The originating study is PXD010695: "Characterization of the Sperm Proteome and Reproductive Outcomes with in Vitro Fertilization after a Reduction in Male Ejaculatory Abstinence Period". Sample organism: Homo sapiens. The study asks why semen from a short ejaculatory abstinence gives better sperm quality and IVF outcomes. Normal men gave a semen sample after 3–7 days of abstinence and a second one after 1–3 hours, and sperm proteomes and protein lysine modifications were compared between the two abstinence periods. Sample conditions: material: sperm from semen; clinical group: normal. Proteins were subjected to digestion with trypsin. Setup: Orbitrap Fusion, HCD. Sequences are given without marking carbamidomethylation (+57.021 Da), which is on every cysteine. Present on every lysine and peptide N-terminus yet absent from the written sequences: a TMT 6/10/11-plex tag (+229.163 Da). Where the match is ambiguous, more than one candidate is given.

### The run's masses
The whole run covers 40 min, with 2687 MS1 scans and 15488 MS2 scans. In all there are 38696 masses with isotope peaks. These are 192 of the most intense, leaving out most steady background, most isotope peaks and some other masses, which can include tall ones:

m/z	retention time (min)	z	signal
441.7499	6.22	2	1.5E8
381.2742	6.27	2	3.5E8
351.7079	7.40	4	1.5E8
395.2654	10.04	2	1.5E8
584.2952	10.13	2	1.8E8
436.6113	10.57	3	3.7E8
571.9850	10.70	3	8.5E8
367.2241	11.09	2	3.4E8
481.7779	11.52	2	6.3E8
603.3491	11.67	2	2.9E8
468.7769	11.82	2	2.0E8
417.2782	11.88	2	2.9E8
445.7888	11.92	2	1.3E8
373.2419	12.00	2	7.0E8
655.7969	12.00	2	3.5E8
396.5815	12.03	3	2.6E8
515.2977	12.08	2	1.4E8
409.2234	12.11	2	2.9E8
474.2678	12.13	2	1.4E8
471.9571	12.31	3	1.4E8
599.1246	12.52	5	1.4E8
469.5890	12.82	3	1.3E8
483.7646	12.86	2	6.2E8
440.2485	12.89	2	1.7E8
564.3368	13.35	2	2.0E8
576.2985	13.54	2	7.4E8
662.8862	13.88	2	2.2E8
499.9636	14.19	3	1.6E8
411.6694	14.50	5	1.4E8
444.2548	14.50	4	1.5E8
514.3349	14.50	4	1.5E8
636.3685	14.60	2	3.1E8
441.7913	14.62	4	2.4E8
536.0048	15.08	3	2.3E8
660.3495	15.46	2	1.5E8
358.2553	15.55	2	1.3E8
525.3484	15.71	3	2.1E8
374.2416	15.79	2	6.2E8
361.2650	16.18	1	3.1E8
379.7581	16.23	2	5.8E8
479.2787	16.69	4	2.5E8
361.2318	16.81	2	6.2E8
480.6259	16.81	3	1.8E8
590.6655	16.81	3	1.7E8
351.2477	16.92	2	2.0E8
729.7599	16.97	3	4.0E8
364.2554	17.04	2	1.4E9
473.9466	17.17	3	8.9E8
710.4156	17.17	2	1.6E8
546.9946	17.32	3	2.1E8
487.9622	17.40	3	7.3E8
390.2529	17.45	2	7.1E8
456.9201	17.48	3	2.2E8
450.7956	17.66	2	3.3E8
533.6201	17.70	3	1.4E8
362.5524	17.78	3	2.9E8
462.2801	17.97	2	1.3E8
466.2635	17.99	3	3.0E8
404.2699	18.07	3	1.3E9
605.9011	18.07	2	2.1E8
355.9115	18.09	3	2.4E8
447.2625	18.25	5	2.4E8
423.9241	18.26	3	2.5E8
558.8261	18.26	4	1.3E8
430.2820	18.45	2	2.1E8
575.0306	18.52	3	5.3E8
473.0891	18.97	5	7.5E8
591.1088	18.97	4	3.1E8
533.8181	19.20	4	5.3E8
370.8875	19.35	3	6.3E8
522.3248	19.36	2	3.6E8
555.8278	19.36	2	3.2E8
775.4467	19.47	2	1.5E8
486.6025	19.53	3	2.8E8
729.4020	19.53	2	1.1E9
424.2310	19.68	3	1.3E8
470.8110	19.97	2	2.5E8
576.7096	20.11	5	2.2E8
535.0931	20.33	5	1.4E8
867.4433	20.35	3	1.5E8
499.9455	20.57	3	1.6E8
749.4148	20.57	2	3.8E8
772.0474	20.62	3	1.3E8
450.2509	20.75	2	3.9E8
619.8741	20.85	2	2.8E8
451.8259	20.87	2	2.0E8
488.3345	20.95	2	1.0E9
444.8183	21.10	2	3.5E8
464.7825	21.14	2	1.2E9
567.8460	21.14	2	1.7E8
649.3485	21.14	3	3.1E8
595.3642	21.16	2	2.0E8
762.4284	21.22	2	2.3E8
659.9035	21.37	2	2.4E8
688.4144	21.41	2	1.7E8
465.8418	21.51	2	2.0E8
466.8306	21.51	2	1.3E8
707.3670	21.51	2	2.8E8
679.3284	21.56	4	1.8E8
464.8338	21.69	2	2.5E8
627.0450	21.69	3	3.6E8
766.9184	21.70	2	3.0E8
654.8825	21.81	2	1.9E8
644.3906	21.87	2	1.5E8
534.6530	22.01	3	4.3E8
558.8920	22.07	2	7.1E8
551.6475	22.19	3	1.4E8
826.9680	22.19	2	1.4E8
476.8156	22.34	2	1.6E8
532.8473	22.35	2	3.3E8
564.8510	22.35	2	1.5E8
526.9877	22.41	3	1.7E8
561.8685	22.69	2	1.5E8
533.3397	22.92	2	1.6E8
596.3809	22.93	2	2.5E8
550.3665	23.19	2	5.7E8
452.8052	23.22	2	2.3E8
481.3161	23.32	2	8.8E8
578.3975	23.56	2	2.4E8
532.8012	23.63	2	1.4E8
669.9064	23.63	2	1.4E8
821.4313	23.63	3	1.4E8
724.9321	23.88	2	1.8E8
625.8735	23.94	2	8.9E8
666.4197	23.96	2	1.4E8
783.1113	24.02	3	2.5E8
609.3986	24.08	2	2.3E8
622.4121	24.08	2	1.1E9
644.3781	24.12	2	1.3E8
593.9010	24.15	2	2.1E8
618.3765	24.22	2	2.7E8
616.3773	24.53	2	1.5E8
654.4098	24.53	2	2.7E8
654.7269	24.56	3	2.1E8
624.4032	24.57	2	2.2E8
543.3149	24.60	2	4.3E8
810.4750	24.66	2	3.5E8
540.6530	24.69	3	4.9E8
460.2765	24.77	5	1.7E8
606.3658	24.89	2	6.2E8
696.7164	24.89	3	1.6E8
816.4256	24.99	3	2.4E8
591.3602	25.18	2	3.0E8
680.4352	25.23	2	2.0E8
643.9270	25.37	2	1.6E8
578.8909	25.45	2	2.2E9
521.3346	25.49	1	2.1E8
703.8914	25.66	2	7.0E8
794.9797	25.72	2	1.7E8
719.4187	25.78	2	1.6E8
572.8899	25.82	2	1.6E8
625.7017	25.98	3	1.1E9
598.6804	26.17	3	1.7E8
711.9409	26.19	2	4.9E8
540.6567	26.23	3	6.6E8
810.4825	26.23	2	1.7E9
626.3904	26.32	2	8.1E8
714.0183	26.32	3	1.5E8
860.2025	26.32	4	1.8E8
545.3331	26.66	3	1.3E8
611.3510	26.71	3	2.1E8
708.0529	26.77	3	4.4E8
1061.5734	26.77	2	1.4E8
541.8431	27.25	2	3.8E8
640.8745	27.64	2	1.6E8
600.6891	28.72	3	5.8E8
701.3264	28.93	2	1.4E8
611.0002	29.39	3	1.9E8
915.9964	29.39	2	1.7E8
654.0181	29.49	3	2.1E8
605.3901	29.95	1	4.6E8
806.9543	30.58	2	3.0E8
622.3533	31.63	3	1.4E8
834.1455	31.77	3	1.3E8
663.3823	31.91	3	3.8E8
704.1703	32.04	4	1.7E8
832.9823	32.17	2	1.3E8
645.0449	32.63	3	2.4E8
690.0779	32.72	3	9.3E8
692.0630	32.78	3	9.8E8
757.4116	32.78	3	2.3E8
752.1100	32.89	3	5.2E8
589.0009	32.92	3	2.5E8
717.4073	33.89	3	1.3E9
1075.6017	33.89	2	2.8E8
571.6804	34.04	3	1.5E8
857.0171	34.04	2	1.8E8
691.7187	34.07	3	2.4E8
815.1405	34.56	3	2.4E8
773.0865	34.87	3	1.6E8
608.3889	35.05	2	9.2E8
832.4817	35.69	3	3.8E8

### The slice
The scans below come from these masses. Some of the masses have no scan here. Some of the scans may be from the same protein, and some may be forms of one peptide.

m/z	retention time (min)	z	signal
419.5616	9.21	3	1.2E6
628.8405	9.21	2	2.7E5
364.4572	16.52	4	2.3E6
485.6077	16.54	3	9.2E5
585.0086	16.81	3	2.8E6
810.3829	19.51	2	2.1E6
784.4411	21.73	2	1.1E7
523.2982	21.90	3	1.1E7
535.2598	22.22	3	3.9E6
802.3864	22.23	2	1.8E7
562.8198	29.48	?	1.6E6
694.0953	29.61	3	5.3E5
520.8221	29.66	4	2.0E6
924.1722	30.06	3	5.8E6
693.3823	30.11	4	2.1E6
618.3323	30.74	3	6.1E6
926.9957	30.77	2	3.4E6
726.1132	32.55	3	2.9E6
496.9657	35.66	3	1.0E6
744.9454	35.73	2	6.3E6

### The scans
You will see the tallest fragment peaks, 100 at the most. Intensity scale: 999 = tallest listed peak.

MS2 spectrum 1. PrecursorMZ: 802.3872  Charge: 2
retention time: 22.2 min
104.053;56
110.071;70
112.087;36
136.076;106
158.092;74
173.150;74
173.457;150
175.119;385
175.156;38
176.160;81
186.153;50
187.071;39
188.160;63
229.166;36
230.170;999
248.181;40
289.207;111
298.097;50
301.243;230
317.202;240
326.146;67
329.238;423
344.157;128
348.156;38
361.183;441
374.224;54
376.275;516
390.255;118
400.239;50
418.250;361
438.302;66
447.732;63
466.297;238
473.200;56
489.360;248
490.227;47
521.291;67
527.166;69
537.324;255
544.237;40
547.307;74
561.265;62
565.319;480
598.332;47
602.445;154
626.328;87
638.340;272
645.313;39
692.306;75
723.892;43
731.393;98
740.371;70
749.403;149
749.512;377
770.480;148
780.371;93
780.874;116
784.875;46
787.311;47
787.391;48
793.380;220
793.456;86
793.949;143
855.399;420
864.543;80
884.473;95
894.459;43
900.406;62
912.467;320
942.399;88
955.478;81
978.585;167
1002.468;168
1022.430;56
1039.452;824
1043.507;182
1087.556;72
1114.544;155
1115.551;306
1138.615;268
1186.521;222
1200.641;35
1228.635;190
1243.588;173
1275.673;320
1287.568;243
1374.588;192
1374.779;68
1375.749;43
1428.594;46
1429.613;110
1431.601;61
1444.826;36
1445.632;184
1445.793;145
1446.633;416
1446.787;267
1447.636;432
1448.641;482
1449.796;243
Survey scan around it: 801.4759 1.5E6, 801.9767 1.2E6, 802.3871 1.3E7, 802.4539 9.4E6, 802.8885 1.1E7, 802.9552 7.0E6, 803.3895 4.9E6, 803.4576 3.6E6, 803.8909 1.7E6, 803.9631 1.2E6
Explained peaks:
  175.12 y1 +R
  361.18 y3 +GE
  490.23 y4 +E
  561.27 y5 +A
  692.31 y6 +M
  942.40 y8 +SY
  1039.45 y9 +P
  1186.52 y10 +F
  1287.57 y11 +T
  317.20 b1 +S
  418.25 b2 +T
  565.32 b3 +F
  749.40 b5 +PS
  912.47 b6 +Y
  1043.51 b7 +M
  1114.54 b8 +A
  1243.59 b9 +E
  158.09 y1-NH3
  344.16 y3-NH3
  473.20 y4-NH3
  544.24 y5-NH3
  1022.43 y9-NH3
  400.24 b2-H2O
  547.31 b3-H2O
  731.39 b5-H2O
  894.46 b6-H2O
  289.21 a1
  390.26 a2
  537.32 a3
  884.47 a6
  793.38 prec-H2O^2
  348.16 PSY internal
  104.05 imm. M
  112.09 imm. R-NH3
  136.08 imm. Y
  230.17 whole tag
Match: STFPSYMAEGER (0.99)
Protein: Outer dynein arm-docking complex subunit 4 (ODAD4, Q96NG3)
Probably mixed in: VHCNDFLIK, charge 2, m/z 802.45; its peaks: y1 376.28, b2 466.30, y2 489.36, y3 602.45, b3 626.33, b4 740.37, y4 749.51, b5 855.40, y5 864.54, y6 978.59, b6 1002.47, b7 1115.55, y7 1138.62, b8 1228.64, y8 1275.67

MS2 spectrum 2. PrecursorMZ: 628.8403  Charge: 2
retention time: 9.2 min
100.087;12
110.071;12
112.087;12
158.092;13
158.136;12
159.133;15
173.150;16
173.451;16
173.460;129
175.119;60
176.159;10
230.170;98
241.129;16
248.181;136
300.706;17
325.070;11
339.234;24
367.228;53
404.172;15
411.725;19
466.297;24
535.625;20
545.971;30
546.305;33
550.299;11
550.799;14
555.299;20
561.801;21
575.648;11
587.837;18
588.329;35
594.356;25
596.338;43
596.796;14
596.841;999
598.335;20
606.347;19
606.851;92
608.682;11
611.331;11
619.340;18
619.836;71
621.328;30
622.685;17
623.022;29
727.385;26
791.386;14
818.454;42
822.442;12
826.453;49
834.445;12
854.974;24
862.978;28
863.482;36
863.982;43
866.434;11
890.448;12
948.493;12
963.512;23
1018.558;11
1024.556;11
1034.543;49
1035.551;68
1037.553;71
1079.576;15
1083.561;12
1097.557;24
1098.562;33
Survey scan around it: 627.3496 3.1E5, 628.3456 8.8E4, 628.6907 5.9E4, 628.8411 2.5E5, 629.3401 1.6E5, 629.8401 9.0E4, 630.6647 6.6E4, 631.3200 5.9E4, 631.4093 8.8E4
Explained peaks:
  175.12 y1 +R
  791.39 y6
  890.45 y7 +V
  367.23 b1 +H
  466.30 b2 +V
  594.36 b3 +Q
  822.44 b5 +NN
  411.73 b5^2
  158.09 y1-NH3
  727.39 y6-CH4SO
  826.45 y7-CH4SO
  1018.56 b7-CH4SO
  339.23 a1
  596.84 prec-CH4SO^2
  619.84 prec-H2O^2
  110.07 imm. H
  112.09 imm. R-NH3
  230.17 whole tag
Match: HVQNNLM[+15.9949]R (0.90)
Protein: Conserved oligomeric Golgi complex subunit 4 (COG4, Q9H9E3)

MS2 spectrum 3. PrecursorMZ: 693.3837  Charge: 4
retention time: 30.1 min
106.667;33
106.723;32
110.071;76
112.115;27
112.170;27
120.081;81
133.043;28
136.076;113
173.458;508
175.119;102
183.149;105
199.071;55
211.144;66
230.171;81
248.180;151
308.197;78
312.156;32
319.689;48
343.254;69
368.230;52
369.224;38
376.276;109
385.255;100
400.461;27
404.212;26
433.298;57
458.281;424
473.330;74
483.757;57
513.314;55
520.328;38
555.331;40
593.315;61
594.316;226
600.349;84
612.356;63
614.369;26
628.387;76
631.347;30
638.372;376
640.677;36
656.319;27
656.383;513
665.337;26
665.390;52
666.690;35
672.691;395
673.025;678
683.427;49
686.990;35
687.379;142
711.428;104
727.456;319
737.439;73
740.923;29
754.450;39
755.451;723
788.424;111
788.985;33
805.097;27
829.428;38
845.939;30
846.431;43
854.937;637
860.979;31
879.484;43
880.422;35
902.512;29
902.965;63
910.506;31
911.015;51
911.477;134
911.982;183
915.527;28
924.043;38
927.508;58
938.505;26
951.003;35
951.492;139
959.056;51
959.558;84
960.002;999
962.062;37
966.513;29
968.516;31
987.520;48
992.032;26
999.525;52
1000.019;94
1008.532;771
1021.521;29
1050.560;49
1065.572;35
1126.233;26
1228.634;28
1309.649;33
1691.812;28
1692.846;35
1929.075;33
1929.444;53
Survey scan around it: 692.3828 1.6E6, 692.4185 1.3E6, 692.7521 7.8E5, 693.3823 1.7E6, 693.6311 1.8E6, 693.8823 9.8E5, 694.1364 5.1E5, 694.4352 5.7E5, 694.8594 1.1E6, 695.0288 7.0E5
Explained peaks:
  175.12 y1 +R
  385.26 y3 +PL
  513.31 y4 +Q
  600.35 y5 +S
  687.38 y6 +S
  788.42 y7 +T
  951.49 y8 +Y
  1050.56 y9 +V
  854.94 y14^2
  911.48 y15^2 +L
  960.00 y16^2 +P
  1008.53 y17^2 +P
  672.69 y17^3
  343.25 b1 +L
  458.28 b2 +D
  555.33 b3 +P
  656.38 b4 +T
  755.45 b5 +V
  860.98 b13^2
  910.51 b14^2 +V
  368.23 y3-NH3
  845.94 y14-H2O^2
  846.43 y14-NH3^2
  902.97 y15-NH3^2
  951.00 y16-H2O^2
  999.53 y17-H2O^2
  1000.02 y17-NH3^2
  638.37 b4-H2O
  737.44 b5-H2O
  628.39 a4
  727.46 a5
  183.15 PL-CO internal
  211.14 PL internal
  308.20 PPL internal
  120.08 imm. F
  136.08 imm. Y
  230.17 whole tag
  673.03 y17^3 isotope
  911.02 b14^2 isotope
  911.98 y15^2 isotope
Match: LDPTVPPLPFREEVYTSSQPLR (0.99)
Protein: Fatty-acid amide hydrolase 1 (FAAH, O00519)

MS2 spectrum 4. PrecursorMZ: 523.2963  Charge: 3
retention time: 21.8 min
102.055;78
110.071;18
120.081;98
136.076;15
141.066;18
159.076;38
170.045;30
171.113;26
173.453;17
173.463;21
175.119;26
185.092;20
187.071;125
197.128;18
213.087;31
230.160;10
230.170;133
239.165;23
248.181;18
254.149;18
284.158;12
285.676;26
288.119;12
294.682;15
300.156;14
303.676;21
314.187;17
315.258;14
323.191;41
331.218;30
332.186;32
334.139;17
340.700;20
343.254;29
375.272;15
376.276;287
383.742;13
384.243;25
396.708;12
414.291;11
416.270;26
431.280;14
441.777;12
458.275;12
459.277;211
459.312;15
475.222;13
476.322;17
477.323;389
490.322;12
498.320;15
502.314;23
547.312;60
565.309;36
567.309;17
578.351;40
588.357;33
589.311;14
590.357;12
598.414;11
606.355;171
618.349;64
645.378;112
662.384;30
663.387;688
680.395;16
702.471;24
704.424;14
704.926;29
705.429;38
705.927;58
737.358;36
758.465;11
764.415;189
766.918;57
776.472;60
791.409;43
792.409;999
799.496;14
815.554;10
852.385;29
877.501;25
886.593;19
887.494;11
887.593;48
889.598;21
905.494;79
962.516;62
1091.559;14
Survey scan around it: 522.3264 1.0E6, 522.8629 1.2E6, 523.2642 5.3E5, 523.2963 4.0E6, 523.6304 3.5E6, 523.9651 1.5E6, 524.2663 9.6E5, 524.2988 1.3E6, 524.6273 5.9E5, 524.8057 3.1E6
Explained peaks:
  376.28 y1 +K
  477.32 y2 +T
  239.17 y2^2
  663.39 y4 +GE
  776.47 y5 +I
  331.22 b1 +T
  459.28 b2 +Q
  792.41 b5 +FGE
  905.49 b6 +I
  962.52 b7 +G
  1091.56 b8 +E
  459.31 y2-H2O
  230.16 y2-H2O^2
  588.36 y3-H2O
  294.68 y3-H2O^2
  645.38 y4-H2O
  323.19 y4-H2O^2
  758.47 y5-H2O
  431.28 a2
  578.35 a3
  764.42 a5
  877.50 a6
  159.08 GE-CO internal
  171.11 IG internal
  187.07 GE internal
  288.12 GET internal
  300.16 GEI internal
  334.14 FGE internal
  102.06 imm. E
  120.08 imm. F
  230.17 whole tag
Match: TQFGEIGETK (0.99)
Protein: Outer dynein arm-docking complex subunit 4 (ODAD4, Q96NG3)

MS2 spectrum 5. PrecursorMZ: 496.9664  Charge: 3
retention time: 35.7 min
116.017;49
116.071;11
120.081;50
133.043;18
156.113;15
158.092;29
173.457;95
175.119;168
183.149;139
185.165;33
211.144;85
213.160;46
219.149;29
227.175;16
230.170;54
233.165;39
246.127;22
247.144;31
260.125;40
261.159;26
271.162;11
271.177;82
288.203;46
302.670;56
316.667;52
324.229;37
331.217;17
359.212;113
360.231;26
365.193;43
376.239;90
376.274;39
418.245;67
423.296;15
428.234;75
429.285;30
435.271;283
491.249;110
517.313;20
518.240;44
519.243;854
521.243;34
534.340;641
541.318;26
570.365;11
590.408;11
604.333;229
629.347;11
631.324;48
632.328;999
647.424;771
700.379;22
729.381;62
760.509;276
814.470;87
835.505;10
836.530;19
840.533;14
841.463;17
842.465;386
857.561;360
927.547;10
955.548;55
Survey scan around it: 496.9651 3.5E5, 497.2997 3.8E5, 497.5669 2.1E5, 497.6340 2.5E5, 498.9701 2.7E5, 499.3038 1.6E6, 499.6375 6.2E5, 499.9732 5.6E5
Explained peaks:
  175.12 y1 +R
  288.20 y2 +L
  435.27 y3 +F
  534.34 y4 +V
  647.42 y5 +I
  760.51 y6 +L
  857.56 y7 +P
  429.29 y7^2
  359.21 b1 +E
  519.24 b2 +C
  632.33 b3 +L
  729.38 b4 +P
  842.47 b5 +L
  955.55 b6 +I
  158.09 y1-NH3
  271.18 y2-NH3
  418.25 y3-NH3
  517.31 y4-NH3
  840.53 y7-NH3
  331.22 a1
  491.25 a2
  604.33 a3
  814.47 a5
  927.55 a6
  183.15 LP-CO internal
  185.17 IV-CO internal
  211.14 LP internal
  213.16 IV internal
  219.15 VF-CO internal
  227.18 LI internal
  233.17 FL-CO internal
  247.14 VF internal
  261.16 FL internal
  324.23 LPL internal
  360.23 IVF internal
  423.30 PLIV internal
  570.37 PLIVF internal
  120.08 imm. F
  133.04 imm. C(cam)
  230.17 whole tag
Match: ECLPLIVFLR (0.99)
Protein: Small ribosomal subunit protein eS4, Y isoform 1 (RPS4Y1, P22090) (or a close relative)

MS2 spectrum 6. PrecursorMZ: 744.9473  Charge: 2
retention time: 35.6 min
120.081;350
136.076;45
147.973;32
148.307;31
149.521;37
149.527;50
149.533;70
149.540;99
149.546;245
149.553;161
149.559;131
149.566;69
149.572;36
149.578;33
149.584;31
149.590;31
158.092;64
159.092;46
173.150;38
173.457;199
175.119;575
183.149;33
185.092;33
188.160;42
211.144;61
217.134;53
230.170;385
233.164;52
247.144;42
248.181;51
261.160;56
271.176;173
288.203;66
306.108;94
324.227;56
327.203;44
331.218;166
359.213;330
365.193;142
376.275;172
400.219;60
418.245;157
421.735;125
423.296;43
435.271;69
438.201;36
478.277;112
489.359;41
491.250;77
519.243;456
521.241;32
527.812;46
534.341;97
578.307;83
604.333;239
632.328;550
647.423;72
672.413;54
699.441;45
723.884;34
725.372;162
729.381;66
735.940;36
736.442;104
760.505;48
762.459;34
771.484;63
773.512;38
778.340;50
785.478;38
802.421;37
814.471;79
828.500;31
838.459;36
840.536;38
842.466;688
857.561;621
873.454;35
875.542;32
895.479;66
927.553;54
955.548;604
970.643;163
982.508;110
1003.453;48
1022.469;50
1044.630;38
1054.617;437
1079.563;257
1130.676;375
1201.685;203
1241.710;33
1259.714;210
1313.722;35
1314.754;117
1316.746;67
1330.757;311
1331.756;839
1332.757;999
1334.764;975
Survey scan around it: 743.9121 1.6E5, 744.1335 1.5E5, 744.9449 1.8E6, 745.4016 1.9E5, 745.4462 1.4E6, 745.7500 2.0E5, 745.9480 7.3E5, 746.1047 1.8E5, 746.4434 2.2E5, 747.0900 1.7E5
Same neutral mass as scan 5, in a different charge state and at about the same time. The peaks in common include that scan's b6, y1, y2, y3, y4, y5, y6 and y7.
Explained peaks:
  175.12 y1 +R
  288.20 y2 +L
  435.27 y3 +F
  534.34 y4 +V
  647.42 y5 +I
  760.51 y6 +L
  857.56 y7 +P
  970.64 y8 +L
  1130.68 y9 +C
  359.21 b1 +E
  519.24 b2 +C
  632.33 b3 +L
  729.38 b4 +P
  842.47 b5 +L
  955.55 b6 +I
  1054.62 b7 +V
  1201.69 b8 +F
  158.09 y1-NH3
  271.18 y2-NH3
  418.25 y3-NH3
  840.54 y7-NH3
  331.22 a1
  491.25 a2
  604.33 a3
  814.47 a5
  927.55 a6
  735.94 prec-H2O^2
  183.15 LP-CO internal
  211.14 LP internal
  233.16 FL-CO internal
  247.14 VF internal
  261.16 FL internal
  324.23 LPL internal
  423.30 PLIV internal
  120.08 imm. F
  230.17 whole tag
Match: ECLPLIVFLR (0.99)
Protein: Small ribosomal subunit protein eS4, Y isoform 1 (RPS4Y1, P22090) (or a close relative)

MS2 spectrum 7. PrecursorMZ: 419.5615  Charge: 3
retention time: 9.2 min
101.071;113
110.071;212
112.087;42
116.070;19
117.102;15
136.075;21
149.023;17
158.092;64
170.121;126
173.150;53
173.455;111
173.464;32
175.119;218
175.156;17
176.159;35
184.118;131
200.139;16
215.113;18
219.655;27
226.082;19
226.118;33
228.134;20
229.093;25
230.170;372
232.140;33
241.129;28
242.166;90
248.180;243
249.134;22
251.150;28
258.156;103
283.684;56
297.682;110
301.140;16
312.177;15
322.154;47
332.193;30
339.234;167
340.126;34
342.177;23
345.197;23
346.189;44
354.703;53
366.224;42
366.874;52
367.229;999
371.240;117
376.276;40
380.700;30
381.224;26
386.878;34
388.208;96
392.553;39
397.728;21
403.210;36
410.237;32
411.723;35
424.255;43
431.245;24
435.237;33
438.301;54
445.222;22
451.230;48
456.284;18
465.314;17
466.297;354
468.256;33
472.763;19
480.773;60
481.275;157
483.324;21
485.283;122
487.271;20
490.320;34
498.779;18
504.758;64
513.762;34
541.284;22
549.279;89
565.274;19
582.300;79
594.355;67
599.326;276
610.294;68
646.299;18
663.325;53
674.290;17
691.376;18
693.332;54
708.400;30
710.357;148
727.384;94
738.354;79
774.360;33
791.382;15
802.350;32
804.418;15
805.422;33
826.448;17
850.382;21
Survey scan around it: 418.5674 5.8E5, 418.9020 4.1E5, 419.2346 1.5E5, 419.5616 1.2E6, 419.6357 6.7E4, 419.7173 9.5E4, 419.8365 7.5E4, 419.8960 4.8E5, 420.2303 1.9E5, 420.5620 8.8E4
The same neutral mass as scan 2, in a different charge state and at about the same time. The peaks in common include that scan's b1, b2, b3, b5^2, y1 and y6.
Explained peaks:
  175.12 y1 +R
  322.15 y2 +M[+15.9949]
  435.24 y3 +L
  549.28 y4 +N
  663.33 y5 +N
  791.38 y6 +Q
  367.23 b1 +H
  184.12 b1^2
  466.30 b2 +V
  594.36 b3 +Q
  297.68 b3^2
  708.40 b4 +N
  354.70 b4^2
  411.72 b5^2 +N
  158.09 y1-NH3
  258.16 y2-CH4SO
  371.24 y3-CH4SO
  485.28 y4-CH4SO
  599.33 y5-CH4SO
  646.30 y5-NH3
  727.38 y6-CH4SO
  774.36 y6-NH3
  826.45 y7-CH4SO
  691.38 b4-NH3
  346.19 b4-NH3^2
  805.42 b5-NH3
  403.21 b5-NH3^2
  339.23 a1
  438.30 a2
  200.14 VQ-CO internal
  228.13 VQ internal
  229.09 NN internal
  342.18 VQN internal
  101.07 imm. Q
  110.07 imm. H
  112.09 imm. R-NH3
  230.17 whole tag
Match: HVQNNLM[+15.9949]R (0.99)
Protein: Conserved oligomeric Golgi complex subunit 4 (COG4, Q9H9E3)

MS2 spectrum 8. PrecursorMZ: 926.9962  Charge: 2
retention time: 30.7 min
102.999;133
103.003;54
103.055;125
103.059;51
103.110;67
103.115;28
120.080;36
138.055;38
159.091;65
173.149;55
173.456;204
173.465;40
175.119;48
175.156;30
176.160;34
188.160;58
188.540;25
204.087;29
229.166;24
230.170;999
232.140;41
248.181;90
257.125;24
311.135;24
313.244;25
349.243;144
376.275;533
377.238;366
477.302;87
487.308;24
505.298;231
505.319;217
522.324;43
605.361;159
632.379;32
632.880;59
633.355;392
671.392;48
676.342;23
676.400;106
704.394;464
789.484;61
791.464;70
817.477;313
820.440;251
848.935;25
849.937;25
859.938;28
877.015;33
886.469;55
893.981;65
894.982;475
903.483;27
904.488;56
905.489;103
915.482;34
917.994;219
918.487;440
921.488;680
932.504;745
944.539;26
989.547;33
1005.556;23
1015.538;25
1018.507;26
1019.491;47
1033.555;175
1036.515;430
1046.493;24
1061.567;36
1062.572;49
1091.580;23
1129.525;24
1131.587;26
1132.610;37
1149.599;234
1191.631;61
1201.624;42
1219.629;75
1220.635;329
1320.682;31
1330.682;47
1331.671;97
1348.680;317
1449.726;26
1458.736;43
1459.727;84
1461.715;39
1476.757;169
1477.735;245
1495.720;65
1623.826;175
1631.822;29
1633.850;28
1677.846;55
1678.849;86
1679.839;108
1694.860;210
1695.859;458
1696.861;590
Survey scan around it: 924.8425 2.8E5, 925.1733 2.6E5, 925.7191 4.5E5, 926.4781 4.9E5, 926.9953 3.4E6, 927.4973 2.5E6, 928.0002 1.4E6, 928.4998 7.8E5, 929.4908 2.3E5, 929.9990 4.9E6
Explained peaks:
  376.28 y1 +K
  505.32 y2 +E
  820.44 y4 +WE
  921.49 y5 +T
  1036.52 y6 +D
  1149.60 y7 +I
  1220.64 y8 +A
  1476.76 y10 +QQ
  377.24 b1 +F
  505.30 b2 +Q
  633.36 b3 +Q
  704.39 b4 +A
  817.48 b5 +I
  932.50 b6 +D
  1033.56 b7 +T
  1219.63 b8 +W
  1348.68 b9 +E
  487.31 y2-H2O
  903.48 y5-H2O
  1018.51 y6-H2O
  1019.49 y6-NH3
  1131.59 y7-H2O
  1458.74 y10-H2O
  915.48 b6-NH3
  1015.54 b7-H2O
  1201.62 b8-H2O
  349.24 a1
  477.30 a2
  605.36 a3
  676.40 a4
  789.48 a5
  1005.56 a7
  1191.63 a8
  1320.68 a9
  917.99 prec-H2O^2
  918.49 prec-NH3^2
  257.13 QQ internal
  120.08 imm. F
  159.09 imm. W
  230.17 whole tag
Match: FQQAIDTWEEK (0.99)
Protein: Outer dynein arm-docking complex subunit 4 (ODAD4, Q96NG3)

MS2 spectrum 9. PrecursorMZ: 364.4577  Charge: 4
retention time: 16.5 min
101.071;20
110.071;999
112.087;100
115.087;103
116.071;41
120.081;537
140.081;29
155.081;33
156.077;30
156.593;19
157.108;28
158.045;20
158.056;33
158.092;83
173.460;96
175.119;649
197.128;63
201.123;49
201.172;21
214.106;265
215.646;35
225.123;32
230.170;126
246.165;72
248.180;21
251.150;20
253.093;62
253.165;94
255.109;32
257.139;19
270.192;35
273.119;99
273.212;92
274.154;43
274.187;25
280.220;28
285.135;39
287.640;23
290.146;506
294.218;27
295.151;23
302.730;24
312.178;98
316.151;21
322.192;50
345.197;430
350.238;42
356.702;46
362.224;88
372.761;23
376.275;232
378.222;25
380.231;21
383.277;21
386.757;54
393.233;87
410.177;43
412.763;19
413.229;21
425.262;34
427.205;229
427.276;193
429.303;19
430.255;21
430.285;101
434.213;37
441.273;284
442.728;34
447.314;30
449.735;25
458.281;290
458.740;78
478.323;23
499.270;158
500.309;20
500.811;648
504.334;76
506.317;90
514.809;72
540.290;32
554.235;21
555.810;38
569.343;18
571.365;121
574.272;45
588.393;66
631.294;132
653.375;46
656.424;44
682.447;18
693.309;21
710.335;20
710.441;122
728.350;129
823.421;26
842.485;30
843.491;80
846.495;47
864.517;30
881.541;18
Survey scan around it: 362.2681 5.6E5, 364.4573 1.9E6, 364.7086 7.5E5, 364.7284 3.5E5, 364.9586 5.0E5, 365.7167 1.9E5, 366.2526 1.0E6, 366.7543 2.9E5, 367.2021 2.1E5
Explained peaks:
  175.12 y1 +R
  290.15 y2 +D
  427.21 y3 +H
  214.11 y3^2
  574.27 y4 +F
  287.64 y4^2
  631.29 y5 +G
  316.15 y5^2
  728.35 y6 +P
  442.73 y7^2 +R
  499.27 y8^2 +L
  555.81 y9^2 +I
  345.20 b1 +D
  458.28 b2 +I
  571.37 b3 +L
  412.76 b5^2 +RP
  881.54 b6 +G
  441.27 b6^2
  514.81 b7^2 +F
  157.11 y1-H2O
  158.09 y1-NH3
  273.12 y2-NH3
  410.18 y3-NH3
  710.34 y6-H2O
  434.21 y7-NH3^2
  710.44 b4-NH3
  864.52 b6-NH3
  430.29 a2
  155.08 PG internal
  253.09 HD internal
  257.14 FH-CO internal
  270.19 LR internal
  285.14 FH internal
  383.28 ILR internal
  554.24 PGFHD internal
  110.07 imm. H
  112.09 imm. R-NH3
  120.08 imm. F
  230.17 whole tag
Match: DILRPGFHDR (0.99)
Protein: Son of sevenless homolog 1 (SOS1, Q07889)

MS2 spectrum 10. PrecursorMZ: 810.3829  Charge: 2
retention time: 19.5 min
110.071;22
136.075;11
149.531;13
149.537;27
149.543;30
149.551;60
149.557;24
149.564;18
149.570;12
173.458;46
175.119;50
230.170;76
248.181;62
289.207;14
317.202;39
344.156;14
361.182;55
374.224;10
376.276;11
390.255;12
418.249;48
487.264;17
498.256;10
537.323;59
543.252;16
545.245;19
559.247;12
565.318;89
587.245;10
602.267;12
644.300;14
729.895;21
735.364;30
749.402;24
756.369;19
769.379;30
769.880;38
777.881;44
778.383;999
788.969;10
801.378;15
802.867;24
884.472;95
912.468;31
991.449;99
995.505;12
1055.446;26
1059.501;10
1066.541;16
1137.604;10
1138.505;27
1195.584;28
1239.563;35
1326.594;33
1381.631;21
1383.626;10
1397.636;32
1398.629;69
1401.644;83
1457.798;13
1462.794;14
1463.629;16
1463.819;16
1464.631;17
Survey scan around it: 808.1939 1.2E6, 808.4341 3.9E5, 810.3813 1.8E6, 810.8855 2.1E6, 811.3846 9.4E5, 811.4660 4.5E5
Compared with scan 1, the neutral mass is about 15.99 Da heavier. Recurring here: that scan's b1, b2, b3, b5, b6, y1 and y3. Shifted by that mass: scan 1's b7 to 1059.50, y9 to 1055.45.
Explained peaks:
  175.12 y1 +R
  361.18 y3 +GE
  1055.45 y9
  317.20 b1 +S
  418.25 b2 +T
  565.32 b3 +F
  749.40 b5 +PS
  912.47 b6 +Y
  1059.50 b7 +M[+15.9949]
  344.16 y3-NH3
  543.25 y5-H2O
  644.30 y6-CH4SO
  991.45 y9-CH4SO
  1239.56 y11-CH4SO
  995.51 b7-CH4SO
  1066.54 b8-CH4SO
  1195.58 b9-CH4SO
  289.21 a1
  390.26 a2
  537.32 a3
  884.47 a6
  778.38 prec-CH4SO^2
  801.38 prec-H2O^2
  136.08 imm. Y
  230.17 whole tag
Match: STFPSYM[+15.9949]AEGER (0.99)
Protein: Outer dynein arm-docking complex subunit 4 (ODAD4, Q96NG3)

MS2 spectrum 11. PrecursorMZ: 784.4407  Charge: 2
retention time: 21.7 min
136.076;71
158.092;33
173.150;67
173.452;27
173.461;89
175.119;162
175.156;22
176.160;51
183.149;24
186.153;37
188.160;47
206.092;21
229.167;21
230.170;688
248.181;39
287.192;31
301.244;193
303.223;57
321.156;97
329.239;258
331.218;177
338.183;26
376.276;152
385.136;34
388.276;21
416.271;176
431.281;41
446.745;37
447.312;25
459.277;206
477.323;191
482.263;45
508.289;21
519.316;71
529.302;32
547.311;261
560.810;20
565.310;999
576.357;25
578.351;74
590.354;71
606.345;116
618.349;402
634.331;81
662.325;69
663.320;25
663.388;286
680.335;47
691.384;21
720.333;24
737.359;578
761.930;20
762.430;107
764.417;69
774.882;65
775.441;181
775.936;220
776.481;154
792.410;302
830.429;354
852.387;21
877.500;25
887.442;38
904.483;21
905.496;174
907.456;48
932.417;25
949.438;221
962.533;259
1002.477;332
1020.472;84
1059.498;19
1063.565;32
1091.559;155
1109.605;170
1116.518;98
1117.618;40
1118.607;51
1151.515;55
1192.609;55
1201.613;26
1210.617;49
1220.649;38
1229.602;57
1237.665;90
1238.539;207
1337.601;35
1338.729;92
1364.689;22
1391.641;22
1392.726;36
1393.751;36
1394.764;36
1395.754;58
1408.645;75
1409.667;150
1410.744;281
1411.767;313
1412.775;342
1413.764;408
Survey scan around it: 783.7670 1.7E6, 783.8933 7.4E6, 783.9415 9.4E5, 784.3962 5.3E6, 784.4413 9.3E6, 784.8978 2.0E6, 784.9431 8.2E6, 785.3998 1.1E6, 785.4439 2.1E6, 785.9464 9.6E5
The same neutral mass as scan 4, at another charge and at about the same time. Shared peaks include scan 4's b1, b2, b5, b6, b8, y1, y2 and y4.
Explained peaks:
  376.28 y1 +K
  477.32 y2 +T
  663.39 y4 +GE
  1109.61 y8
  1237.67 y9 +Q
  331.22 b1 +T
  459.28 b2 +Q
  606.35 b3 +F
  792.41 b5 +GE
  905.50 b6 +I
  1091.56 b8 +GE
  1192.61 b9 +T
  303.22 a1
  431.28 a2
  578.35 a3
  764.42 a5
  877.50 a6
  1063.57 a8
  775.44 prec-H2O^2
  230.17 whole tag
  775.94 prec-H2O^2 isotope
Match: TQFGEIGETK (0.99)
Protein: Outer dynein arm-docking complex subunit 4 (ODAD4, Q96NG3)

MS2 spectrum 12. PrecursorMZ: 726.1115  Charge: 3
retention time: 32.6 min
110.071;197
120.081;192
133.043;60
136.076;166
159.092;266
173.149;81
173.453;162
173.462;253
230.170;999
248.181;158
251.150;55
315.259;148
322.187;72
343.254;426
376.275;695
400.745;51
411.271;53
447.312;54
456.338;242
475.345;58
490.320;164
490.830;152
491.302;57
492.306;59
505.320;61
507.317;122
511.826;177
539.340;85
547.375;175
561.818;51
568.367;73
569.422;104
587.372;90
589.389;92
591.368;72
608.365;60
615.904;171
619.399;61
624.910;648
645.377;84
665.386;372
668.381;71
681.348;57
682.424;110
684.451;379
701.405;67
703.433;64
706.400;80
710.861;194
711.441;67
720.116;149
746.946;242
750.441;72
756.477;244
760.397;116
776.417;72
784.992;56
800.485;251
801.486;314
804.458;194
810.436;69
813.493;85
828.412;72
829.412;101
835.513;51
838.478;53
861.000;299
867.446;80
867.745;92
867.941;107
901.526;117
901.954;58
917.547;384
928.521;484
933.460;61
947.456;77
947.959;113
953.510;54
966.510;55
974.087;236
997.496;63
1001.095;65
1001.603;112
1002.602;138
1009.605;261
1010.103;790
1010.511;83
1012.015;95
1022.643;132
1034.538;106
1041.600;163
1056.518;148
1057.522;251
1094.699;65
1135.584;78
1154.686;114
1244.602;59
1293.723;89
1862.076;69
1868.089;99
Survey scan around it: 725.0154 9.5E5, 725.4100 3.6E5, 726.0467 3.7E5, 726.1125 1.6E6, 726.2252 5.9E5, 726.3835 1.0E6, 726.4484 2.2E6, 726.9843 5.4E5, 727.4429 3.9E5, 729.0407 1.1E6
Explained peaks:
  376.28 y1 +K
  507.32 y2 +M
  608.37 y3 +T
  665.39 y4 +G
  1022.64 y5 +K
  511.83 y5^2
  568.37 y6^2 +I
  624.91 y7^2 +L
  682.42 y8^2 +D
  746.95 y9^2 +E
  804.46 y10^2 +D
  861.00 y11^2 +L
  917.55 y12^2 +L
  343.25 b1 +L
  456.34 b2 +L
  569.42 b3 +L
  684.45 b4 +D
  813.49 b5 +E
  928.52 b6 +D
  1041.60 b7 +L
  1154.69 b8 +I
  756.48 b9^2 +K
  784.99 b10^2 +G
  835.51 b11^2 +T
  615.90 y7-H2O^2
  315.26 a1
  720.12 prec-H2O^3
  230.17 whole tag
Match: LLLDEDLIKGTMK (0.99)
Protein: Outer dynein arm-docking complex subunit 4 (ODAD4, Q96NG3)

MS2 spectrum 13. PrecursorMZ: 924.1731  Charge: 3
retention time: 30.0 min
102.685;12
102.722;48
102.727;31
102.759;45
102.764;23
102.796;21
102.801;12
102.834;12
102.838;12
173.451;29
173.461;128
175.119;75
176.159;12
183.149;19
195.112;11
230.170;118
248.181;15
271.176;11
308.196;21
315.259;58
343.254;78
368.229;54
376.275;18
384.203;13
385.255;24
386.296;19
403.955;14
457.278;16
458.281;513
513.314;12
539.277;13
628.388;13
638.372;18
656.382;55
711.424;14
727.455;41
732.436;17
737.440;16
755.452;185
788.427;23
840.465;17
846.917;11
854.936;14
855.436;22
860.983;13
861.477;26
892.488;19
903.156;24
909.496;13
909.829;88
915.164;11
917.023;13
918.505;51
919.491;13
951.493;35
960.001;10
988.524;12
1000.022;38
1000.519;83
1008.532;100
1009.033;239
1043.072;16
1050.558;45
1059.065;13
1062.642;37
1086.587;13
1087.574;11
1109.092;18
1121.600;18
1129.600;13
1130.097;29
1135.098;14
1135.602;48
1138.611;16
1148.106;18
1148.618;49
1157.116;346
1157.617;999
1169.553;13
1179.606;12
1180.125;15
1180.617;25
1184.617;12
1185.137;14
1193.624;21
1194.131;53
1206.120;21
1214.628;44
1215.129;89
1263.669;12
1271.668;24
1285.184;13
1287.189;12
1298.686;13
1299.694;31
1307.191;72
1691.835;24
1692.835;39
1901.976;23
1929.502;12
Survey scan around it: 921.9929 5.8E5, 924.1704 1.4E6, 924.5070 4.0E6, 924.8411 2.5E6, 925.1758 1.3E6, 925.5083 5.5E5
The same neutral mass as scan 3, at another charge and at about the same time. The peaks in common include that scan's y3, y4, y7, y8, y9, y14^2, y16^2 and y17^2.
Explained peaks:
  175.12 y1 +R
  385.26 y3 +PL
  513.31 y4 +Q
  788.43 y7 +TSS
  951.49 y8 +Y
  1050.56 y9 +V
  1179.61 y10 +E
  854.94 y14^2
  960.00 y16^2 +PL
  1008.53 y17^2 +P
  1157.12 y20^2 +PTV
  1214.63 y21^2 +D
  343.25 b1 +L
  458.28 b2 +D
  656.38 b4 +PT
  755.45 b5 +V
  1062.64 b8 +PPL
  860.98 b13^2
  1129.60 b18^2
  1193.62 b19^2 +Q
  1298.69 b21^2 +PL
  271.18 y2-NH3
  368.23 y3-NH3
  1691.84 y14-NH3
  1901.98 y16-NH3
  1000.02 y17-NH3^2
  1148.11 y20-H2O^2
  1206.12 y21-NH3^2
  638.37 b4-H2O
  737.44 b5-H2O
  1184.62 b19-H2O^2
  315.26 a1
  628.39 a4
  727.46 a5
  195.11 PP internal
  308.20 PPL internal
  230.17 whole tag
  855.44 y14^2 isotope
  1000.52 y17-NH3^2 isotope
  1009.03 y17^2 isotope
  1130.10 b18^2 isotope
  1194.13 b19^2 isotope
  1215.13 y21^2 isotope
  1692.84 y14-NH3 isotope
Match: LDPTVPPLPFREEVYTSSQPLR (0.99)
Protein: Fatty-acid amide hydrolase 1 (FAAH, O00519)

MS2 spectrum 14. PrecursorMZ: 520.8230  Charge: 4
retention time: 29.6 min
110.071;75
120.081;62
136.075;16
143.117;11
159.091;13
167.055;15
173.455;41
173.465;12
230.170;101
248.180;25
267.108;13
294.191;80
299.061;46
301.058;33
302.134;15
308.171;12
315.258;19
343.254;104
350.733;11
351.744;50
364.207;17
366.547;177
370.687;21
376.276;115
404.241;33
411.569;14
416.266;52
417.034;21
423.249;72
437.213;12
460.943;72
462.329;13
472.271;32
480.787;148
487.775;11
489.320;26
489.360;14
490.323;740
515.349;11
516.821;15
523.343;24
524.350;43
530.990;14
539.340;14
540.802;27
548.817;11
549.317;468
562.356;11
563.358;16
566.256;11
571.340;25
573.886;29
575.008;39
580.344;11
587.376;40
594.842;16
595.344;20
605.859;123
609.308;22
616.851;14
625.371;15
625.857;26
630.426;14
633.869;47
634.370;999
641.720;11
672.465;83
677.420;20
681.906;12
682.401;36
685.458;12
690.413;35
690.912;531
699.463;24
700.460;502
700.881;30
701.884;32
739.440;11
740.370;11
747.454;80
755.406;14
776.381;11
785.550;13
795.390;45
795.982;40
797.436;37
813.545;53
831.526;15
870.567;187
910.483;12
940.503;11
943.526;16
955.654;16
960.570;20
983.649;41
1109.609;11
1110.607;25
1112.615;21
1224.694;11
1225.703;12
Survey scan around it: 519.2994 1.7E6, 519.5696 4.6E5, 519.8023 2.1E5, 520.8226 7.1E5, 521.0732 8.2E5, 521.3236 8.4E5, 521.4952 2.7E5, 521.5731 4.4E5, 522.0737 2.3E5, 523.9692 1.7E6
Explained peaks:
  376.28 y1 +K
  351.74 y4^2 +GLR
  831.53 y5 +E
  416.27 y5^2
  960.57 y6 +E
  480.79 y6^2
  549.32 y7^2 +H
  366.55 y7^3
  605.86 y8^2 +L
  404.24 y8^3
  634.37 y9^2 +G
  423.25 y9^3
  690.91 y10^2 +L
  460.94 y10^3
  747.45 y11^2 +L
  795.98 y12^2 +P
  530.99 y12^3
  343.25 b1 +I
  490.32 b2 +F
  587.38 b3 +P
  700.46 b4 +L
  813.55 b5 +L
  870.57 b6 +G
  983.65 b7 +L
  515.35 y2-NH3
  685.46 y4-NH3
  472.27 y6-NH3^2
  540.80 y7-NH3^2
  625.86 y9-NH3^2
  681.91 y10-H2O^2
  682.40 y10-NH3^2
  315.26 a1
  462.33 a2
  672.47 a4
  785.55 a5
  955.65 a7
  267.11 HE internal
  308.17 GLH internal
  437.21 GLHE internal
  110.07 imm. H
  120.08 imm. F
  230.17 whole tag
Match: IFPLLGLHEEGLRK (0.99)
Protein: Conserved oligomeric Golgi complex subunit 4 (COG4, Q9H9E3)

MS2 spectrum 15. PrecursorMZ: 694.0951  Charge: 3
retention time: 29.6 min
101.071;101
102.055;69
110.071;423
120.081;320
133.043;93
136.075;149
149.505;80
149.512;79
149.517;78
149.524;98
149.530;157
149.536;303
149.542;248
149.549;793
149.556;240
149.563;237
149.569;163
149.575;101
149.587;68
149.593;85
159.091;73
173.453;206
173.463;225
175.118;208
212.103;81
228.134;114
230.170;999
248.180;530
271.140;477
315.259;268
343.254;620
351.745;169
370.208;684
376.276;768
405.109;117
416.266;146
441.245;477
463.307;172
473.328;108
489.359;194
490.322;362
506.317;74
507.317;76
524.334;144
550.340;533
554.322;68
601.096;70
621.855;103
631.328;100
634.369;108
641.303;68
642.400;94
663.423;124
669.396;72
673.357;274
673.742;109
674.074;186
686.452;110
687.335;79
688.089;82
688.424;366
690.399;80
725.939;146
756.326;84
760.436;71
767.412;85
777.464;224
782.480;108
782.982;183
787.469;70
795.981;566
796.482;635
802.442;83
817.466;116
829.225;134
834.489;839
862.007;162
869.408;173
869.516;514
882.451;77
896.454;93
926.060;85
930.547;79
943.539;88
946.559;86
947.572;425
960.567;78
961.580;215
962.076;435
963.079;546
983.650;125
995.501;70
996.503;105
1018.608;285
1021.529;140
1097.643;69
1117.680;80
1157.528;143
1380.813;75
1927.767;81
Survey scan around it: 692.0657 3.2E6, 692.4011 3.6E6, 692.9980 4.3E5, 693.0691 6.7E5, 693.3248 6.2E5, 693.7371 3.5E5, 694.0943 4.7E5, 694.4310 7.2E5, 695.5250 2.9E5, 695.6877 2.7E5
The same neutral mass as scan 14, in a different charge state and at about the same time. Shared peaks include that scan's b2, b7, y1, y4^2, y5^2, y6, y9^2 and y12^2.
Explained peaks:
  376.28 y1 +K
  351.75 y4^2 +GLR
  416.27 y5^2 +E
  960.57 y6 +E
  634.37 y9^2 +GLH
  1380.81 y10 +L
  795.98 y12^2 +PL
  869.52 y13^2 +F
  343.25 b1 +I
  490.32 b2 +F
  983.65 b7
  943.54 y6-NH3
  787.47 y12-NH3^2
  315.26 a1
  688.09 prec-H2O^3
  688.42 prec-NH3^3
  102.06 imm. E
  110.07 imm. H
  120.08 imm. F
  230.17 whole tag
  796.48 y12^2 isotope
Match: IFPLLGLHEEGLRK (0.98)
Protein: Conserved oligomeric Golgi complex subunit 4 (COG4, Q9H9E3)

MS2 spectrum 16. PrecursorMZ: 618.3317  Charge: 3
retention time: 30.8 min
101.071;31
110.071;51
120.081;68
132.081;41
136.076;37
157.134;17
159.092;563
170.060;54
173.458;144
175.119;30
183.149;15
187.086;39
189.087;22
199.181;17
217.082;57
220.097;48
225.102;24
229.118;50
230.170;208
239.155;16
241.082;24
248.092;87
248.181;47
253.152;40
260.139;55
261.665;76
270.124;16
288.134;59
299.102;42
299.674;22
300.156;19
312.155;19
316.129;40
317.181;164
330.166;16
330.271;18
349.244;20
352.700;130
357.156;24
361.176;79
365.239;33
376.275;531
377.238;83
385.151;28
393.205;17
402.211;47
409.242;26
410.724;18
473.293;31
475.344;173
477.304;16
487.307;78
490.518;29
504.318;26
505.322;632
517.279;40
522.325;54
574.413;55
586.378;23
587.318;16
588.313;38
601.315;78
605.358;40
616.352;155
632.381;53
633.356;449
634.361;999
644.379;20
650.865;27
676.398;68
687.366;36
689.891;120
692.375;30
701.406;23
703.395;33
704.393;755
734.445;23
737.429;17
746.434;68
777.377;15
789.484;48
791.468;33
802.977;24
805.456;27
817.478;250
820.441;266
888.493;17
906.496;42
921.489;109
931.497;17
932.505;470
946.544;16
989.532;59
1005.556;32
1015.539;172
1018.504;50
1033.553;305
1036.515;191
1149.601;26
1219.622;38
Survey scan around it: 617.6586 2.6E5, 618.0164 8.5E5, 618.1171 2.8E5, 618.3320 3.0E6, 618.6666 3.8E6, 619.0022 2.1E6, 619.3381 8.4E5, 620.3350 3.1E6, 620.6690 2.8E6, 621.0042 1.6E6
The same neutral mass as scan 8, in a different charge state and at about the same time. Recurring here: scan 8's b7, b8, y1, y2, y4, y5, y6 and y7.
Explained peaks:
  376.28 y1 +K
  505.32 y2 +E
  634.36 y3 +E
  820.44 y4 +W
  410.72 y4^2
  921.49 y5 +T
  1036.52 y6 +D
  1149.60 y7 +I
  377.24 b1 +F
  633.36 b3 +QQ
  704.39 b4 +A
  817.48 b5 +I
  932.51 b6 +D
  1033.55 b7 +T
  1219.62 b8 +W
  487.31 y2-H2O
  616.35 y3-H2O
  402.21 y4-NH3^2
  1018.50 y6-H2O
  687.37 b4-NH3
  1015.54 b7-H2O
  349.24 a1
  477.30 a2
  605.36 a3
  676.40 a4
  789.48 a5
  1005.56 a7
  189.09 DT-CO internal
  217.08 DT internal
  229.12 ID internal
  260.14 TW-CO internal
  270.12 TW-H2O internal
  288.13 TW internal
  300.16 AID internal
  312.16 IDT-H2O internal
  316.13 WE internal
  330.17 IDT internal
  101.07 imm. Q
  120.08 imm. F
  159.09 imm. W
  230.17 whole tag
Match: FQQAIDTWEEK (0.99)
Protein: Outer dynein arm-docking complex subunit 4 (ODAD4, Q96NG3)

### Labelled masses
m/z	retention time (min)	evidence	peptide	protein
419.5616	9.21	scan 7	HVQNNLM[+15.9949]R	COG4
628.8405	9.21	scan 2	HVQNNLM[+15.9949]R	COG4
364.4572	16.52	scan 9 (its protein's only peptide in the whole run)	DILRPGFHDR	SOS1 (rests on one peptide)
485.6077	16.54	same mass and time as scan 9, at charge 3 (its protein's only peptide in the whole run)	DILRPGFHDR	SOS1 (rests on one peptide)
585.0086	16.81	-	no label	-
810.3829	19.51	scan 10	STFPSYM[+15.9949]AEGER	ODAD4
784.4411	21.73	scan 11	TQFGEIGETK	ODAD4
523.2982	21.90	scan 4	TQFGEIGETK	ODAD4
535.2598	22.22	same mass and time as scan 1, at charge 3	STFPSYMAEGER	ODAD4
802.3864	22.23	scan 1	STFPSYMAEGER	ODAD4
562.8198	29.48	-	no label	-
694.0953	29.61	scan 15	IFPLLGLHEEGLRK	COG4
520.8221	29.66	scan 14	IFPLLGLHEEGLRK	COG4
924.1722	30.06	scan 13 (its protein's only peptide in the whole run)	LDPTVPPLPFREEVYTSSQPLR	FAAH (rests on one peptide)
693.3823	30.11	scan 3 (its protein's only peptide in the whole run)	LDPTVPPLPFREEVYTSSQPLR	FAAH (rests on one peptide)
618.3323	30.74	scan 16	FQQAIDTWEEK	ODAD4
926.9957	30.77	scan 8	FQQAIDTWEEK	ODAD4
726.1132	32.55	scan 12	LLLDEDLIKGTMK	ODAD4
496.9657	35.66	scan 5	ECLPLIVFLR	RPS4Y1 (or a close relative)
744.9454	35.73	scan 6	ECLPLIVFLR	RPS4Y1 (or a close relative)

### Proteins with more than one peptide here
- Scans 1, 4, 8, 10, 11, 12 and 16: 4 peptides of Outer dynein arm-docking complex subunit 4 (ODAD4, Q96NG3). These scans cover residues 11-22, 204-216, 376-386 and 652-661 of its 672 residues.
- Scans 2, 7, 14 and 15: 2 peptides of Conserved oligomeric Golgi complex subunit 4 (COG4, Q9H9E3). These scans cover residues 221-234 and 333-340 of its 785 residues.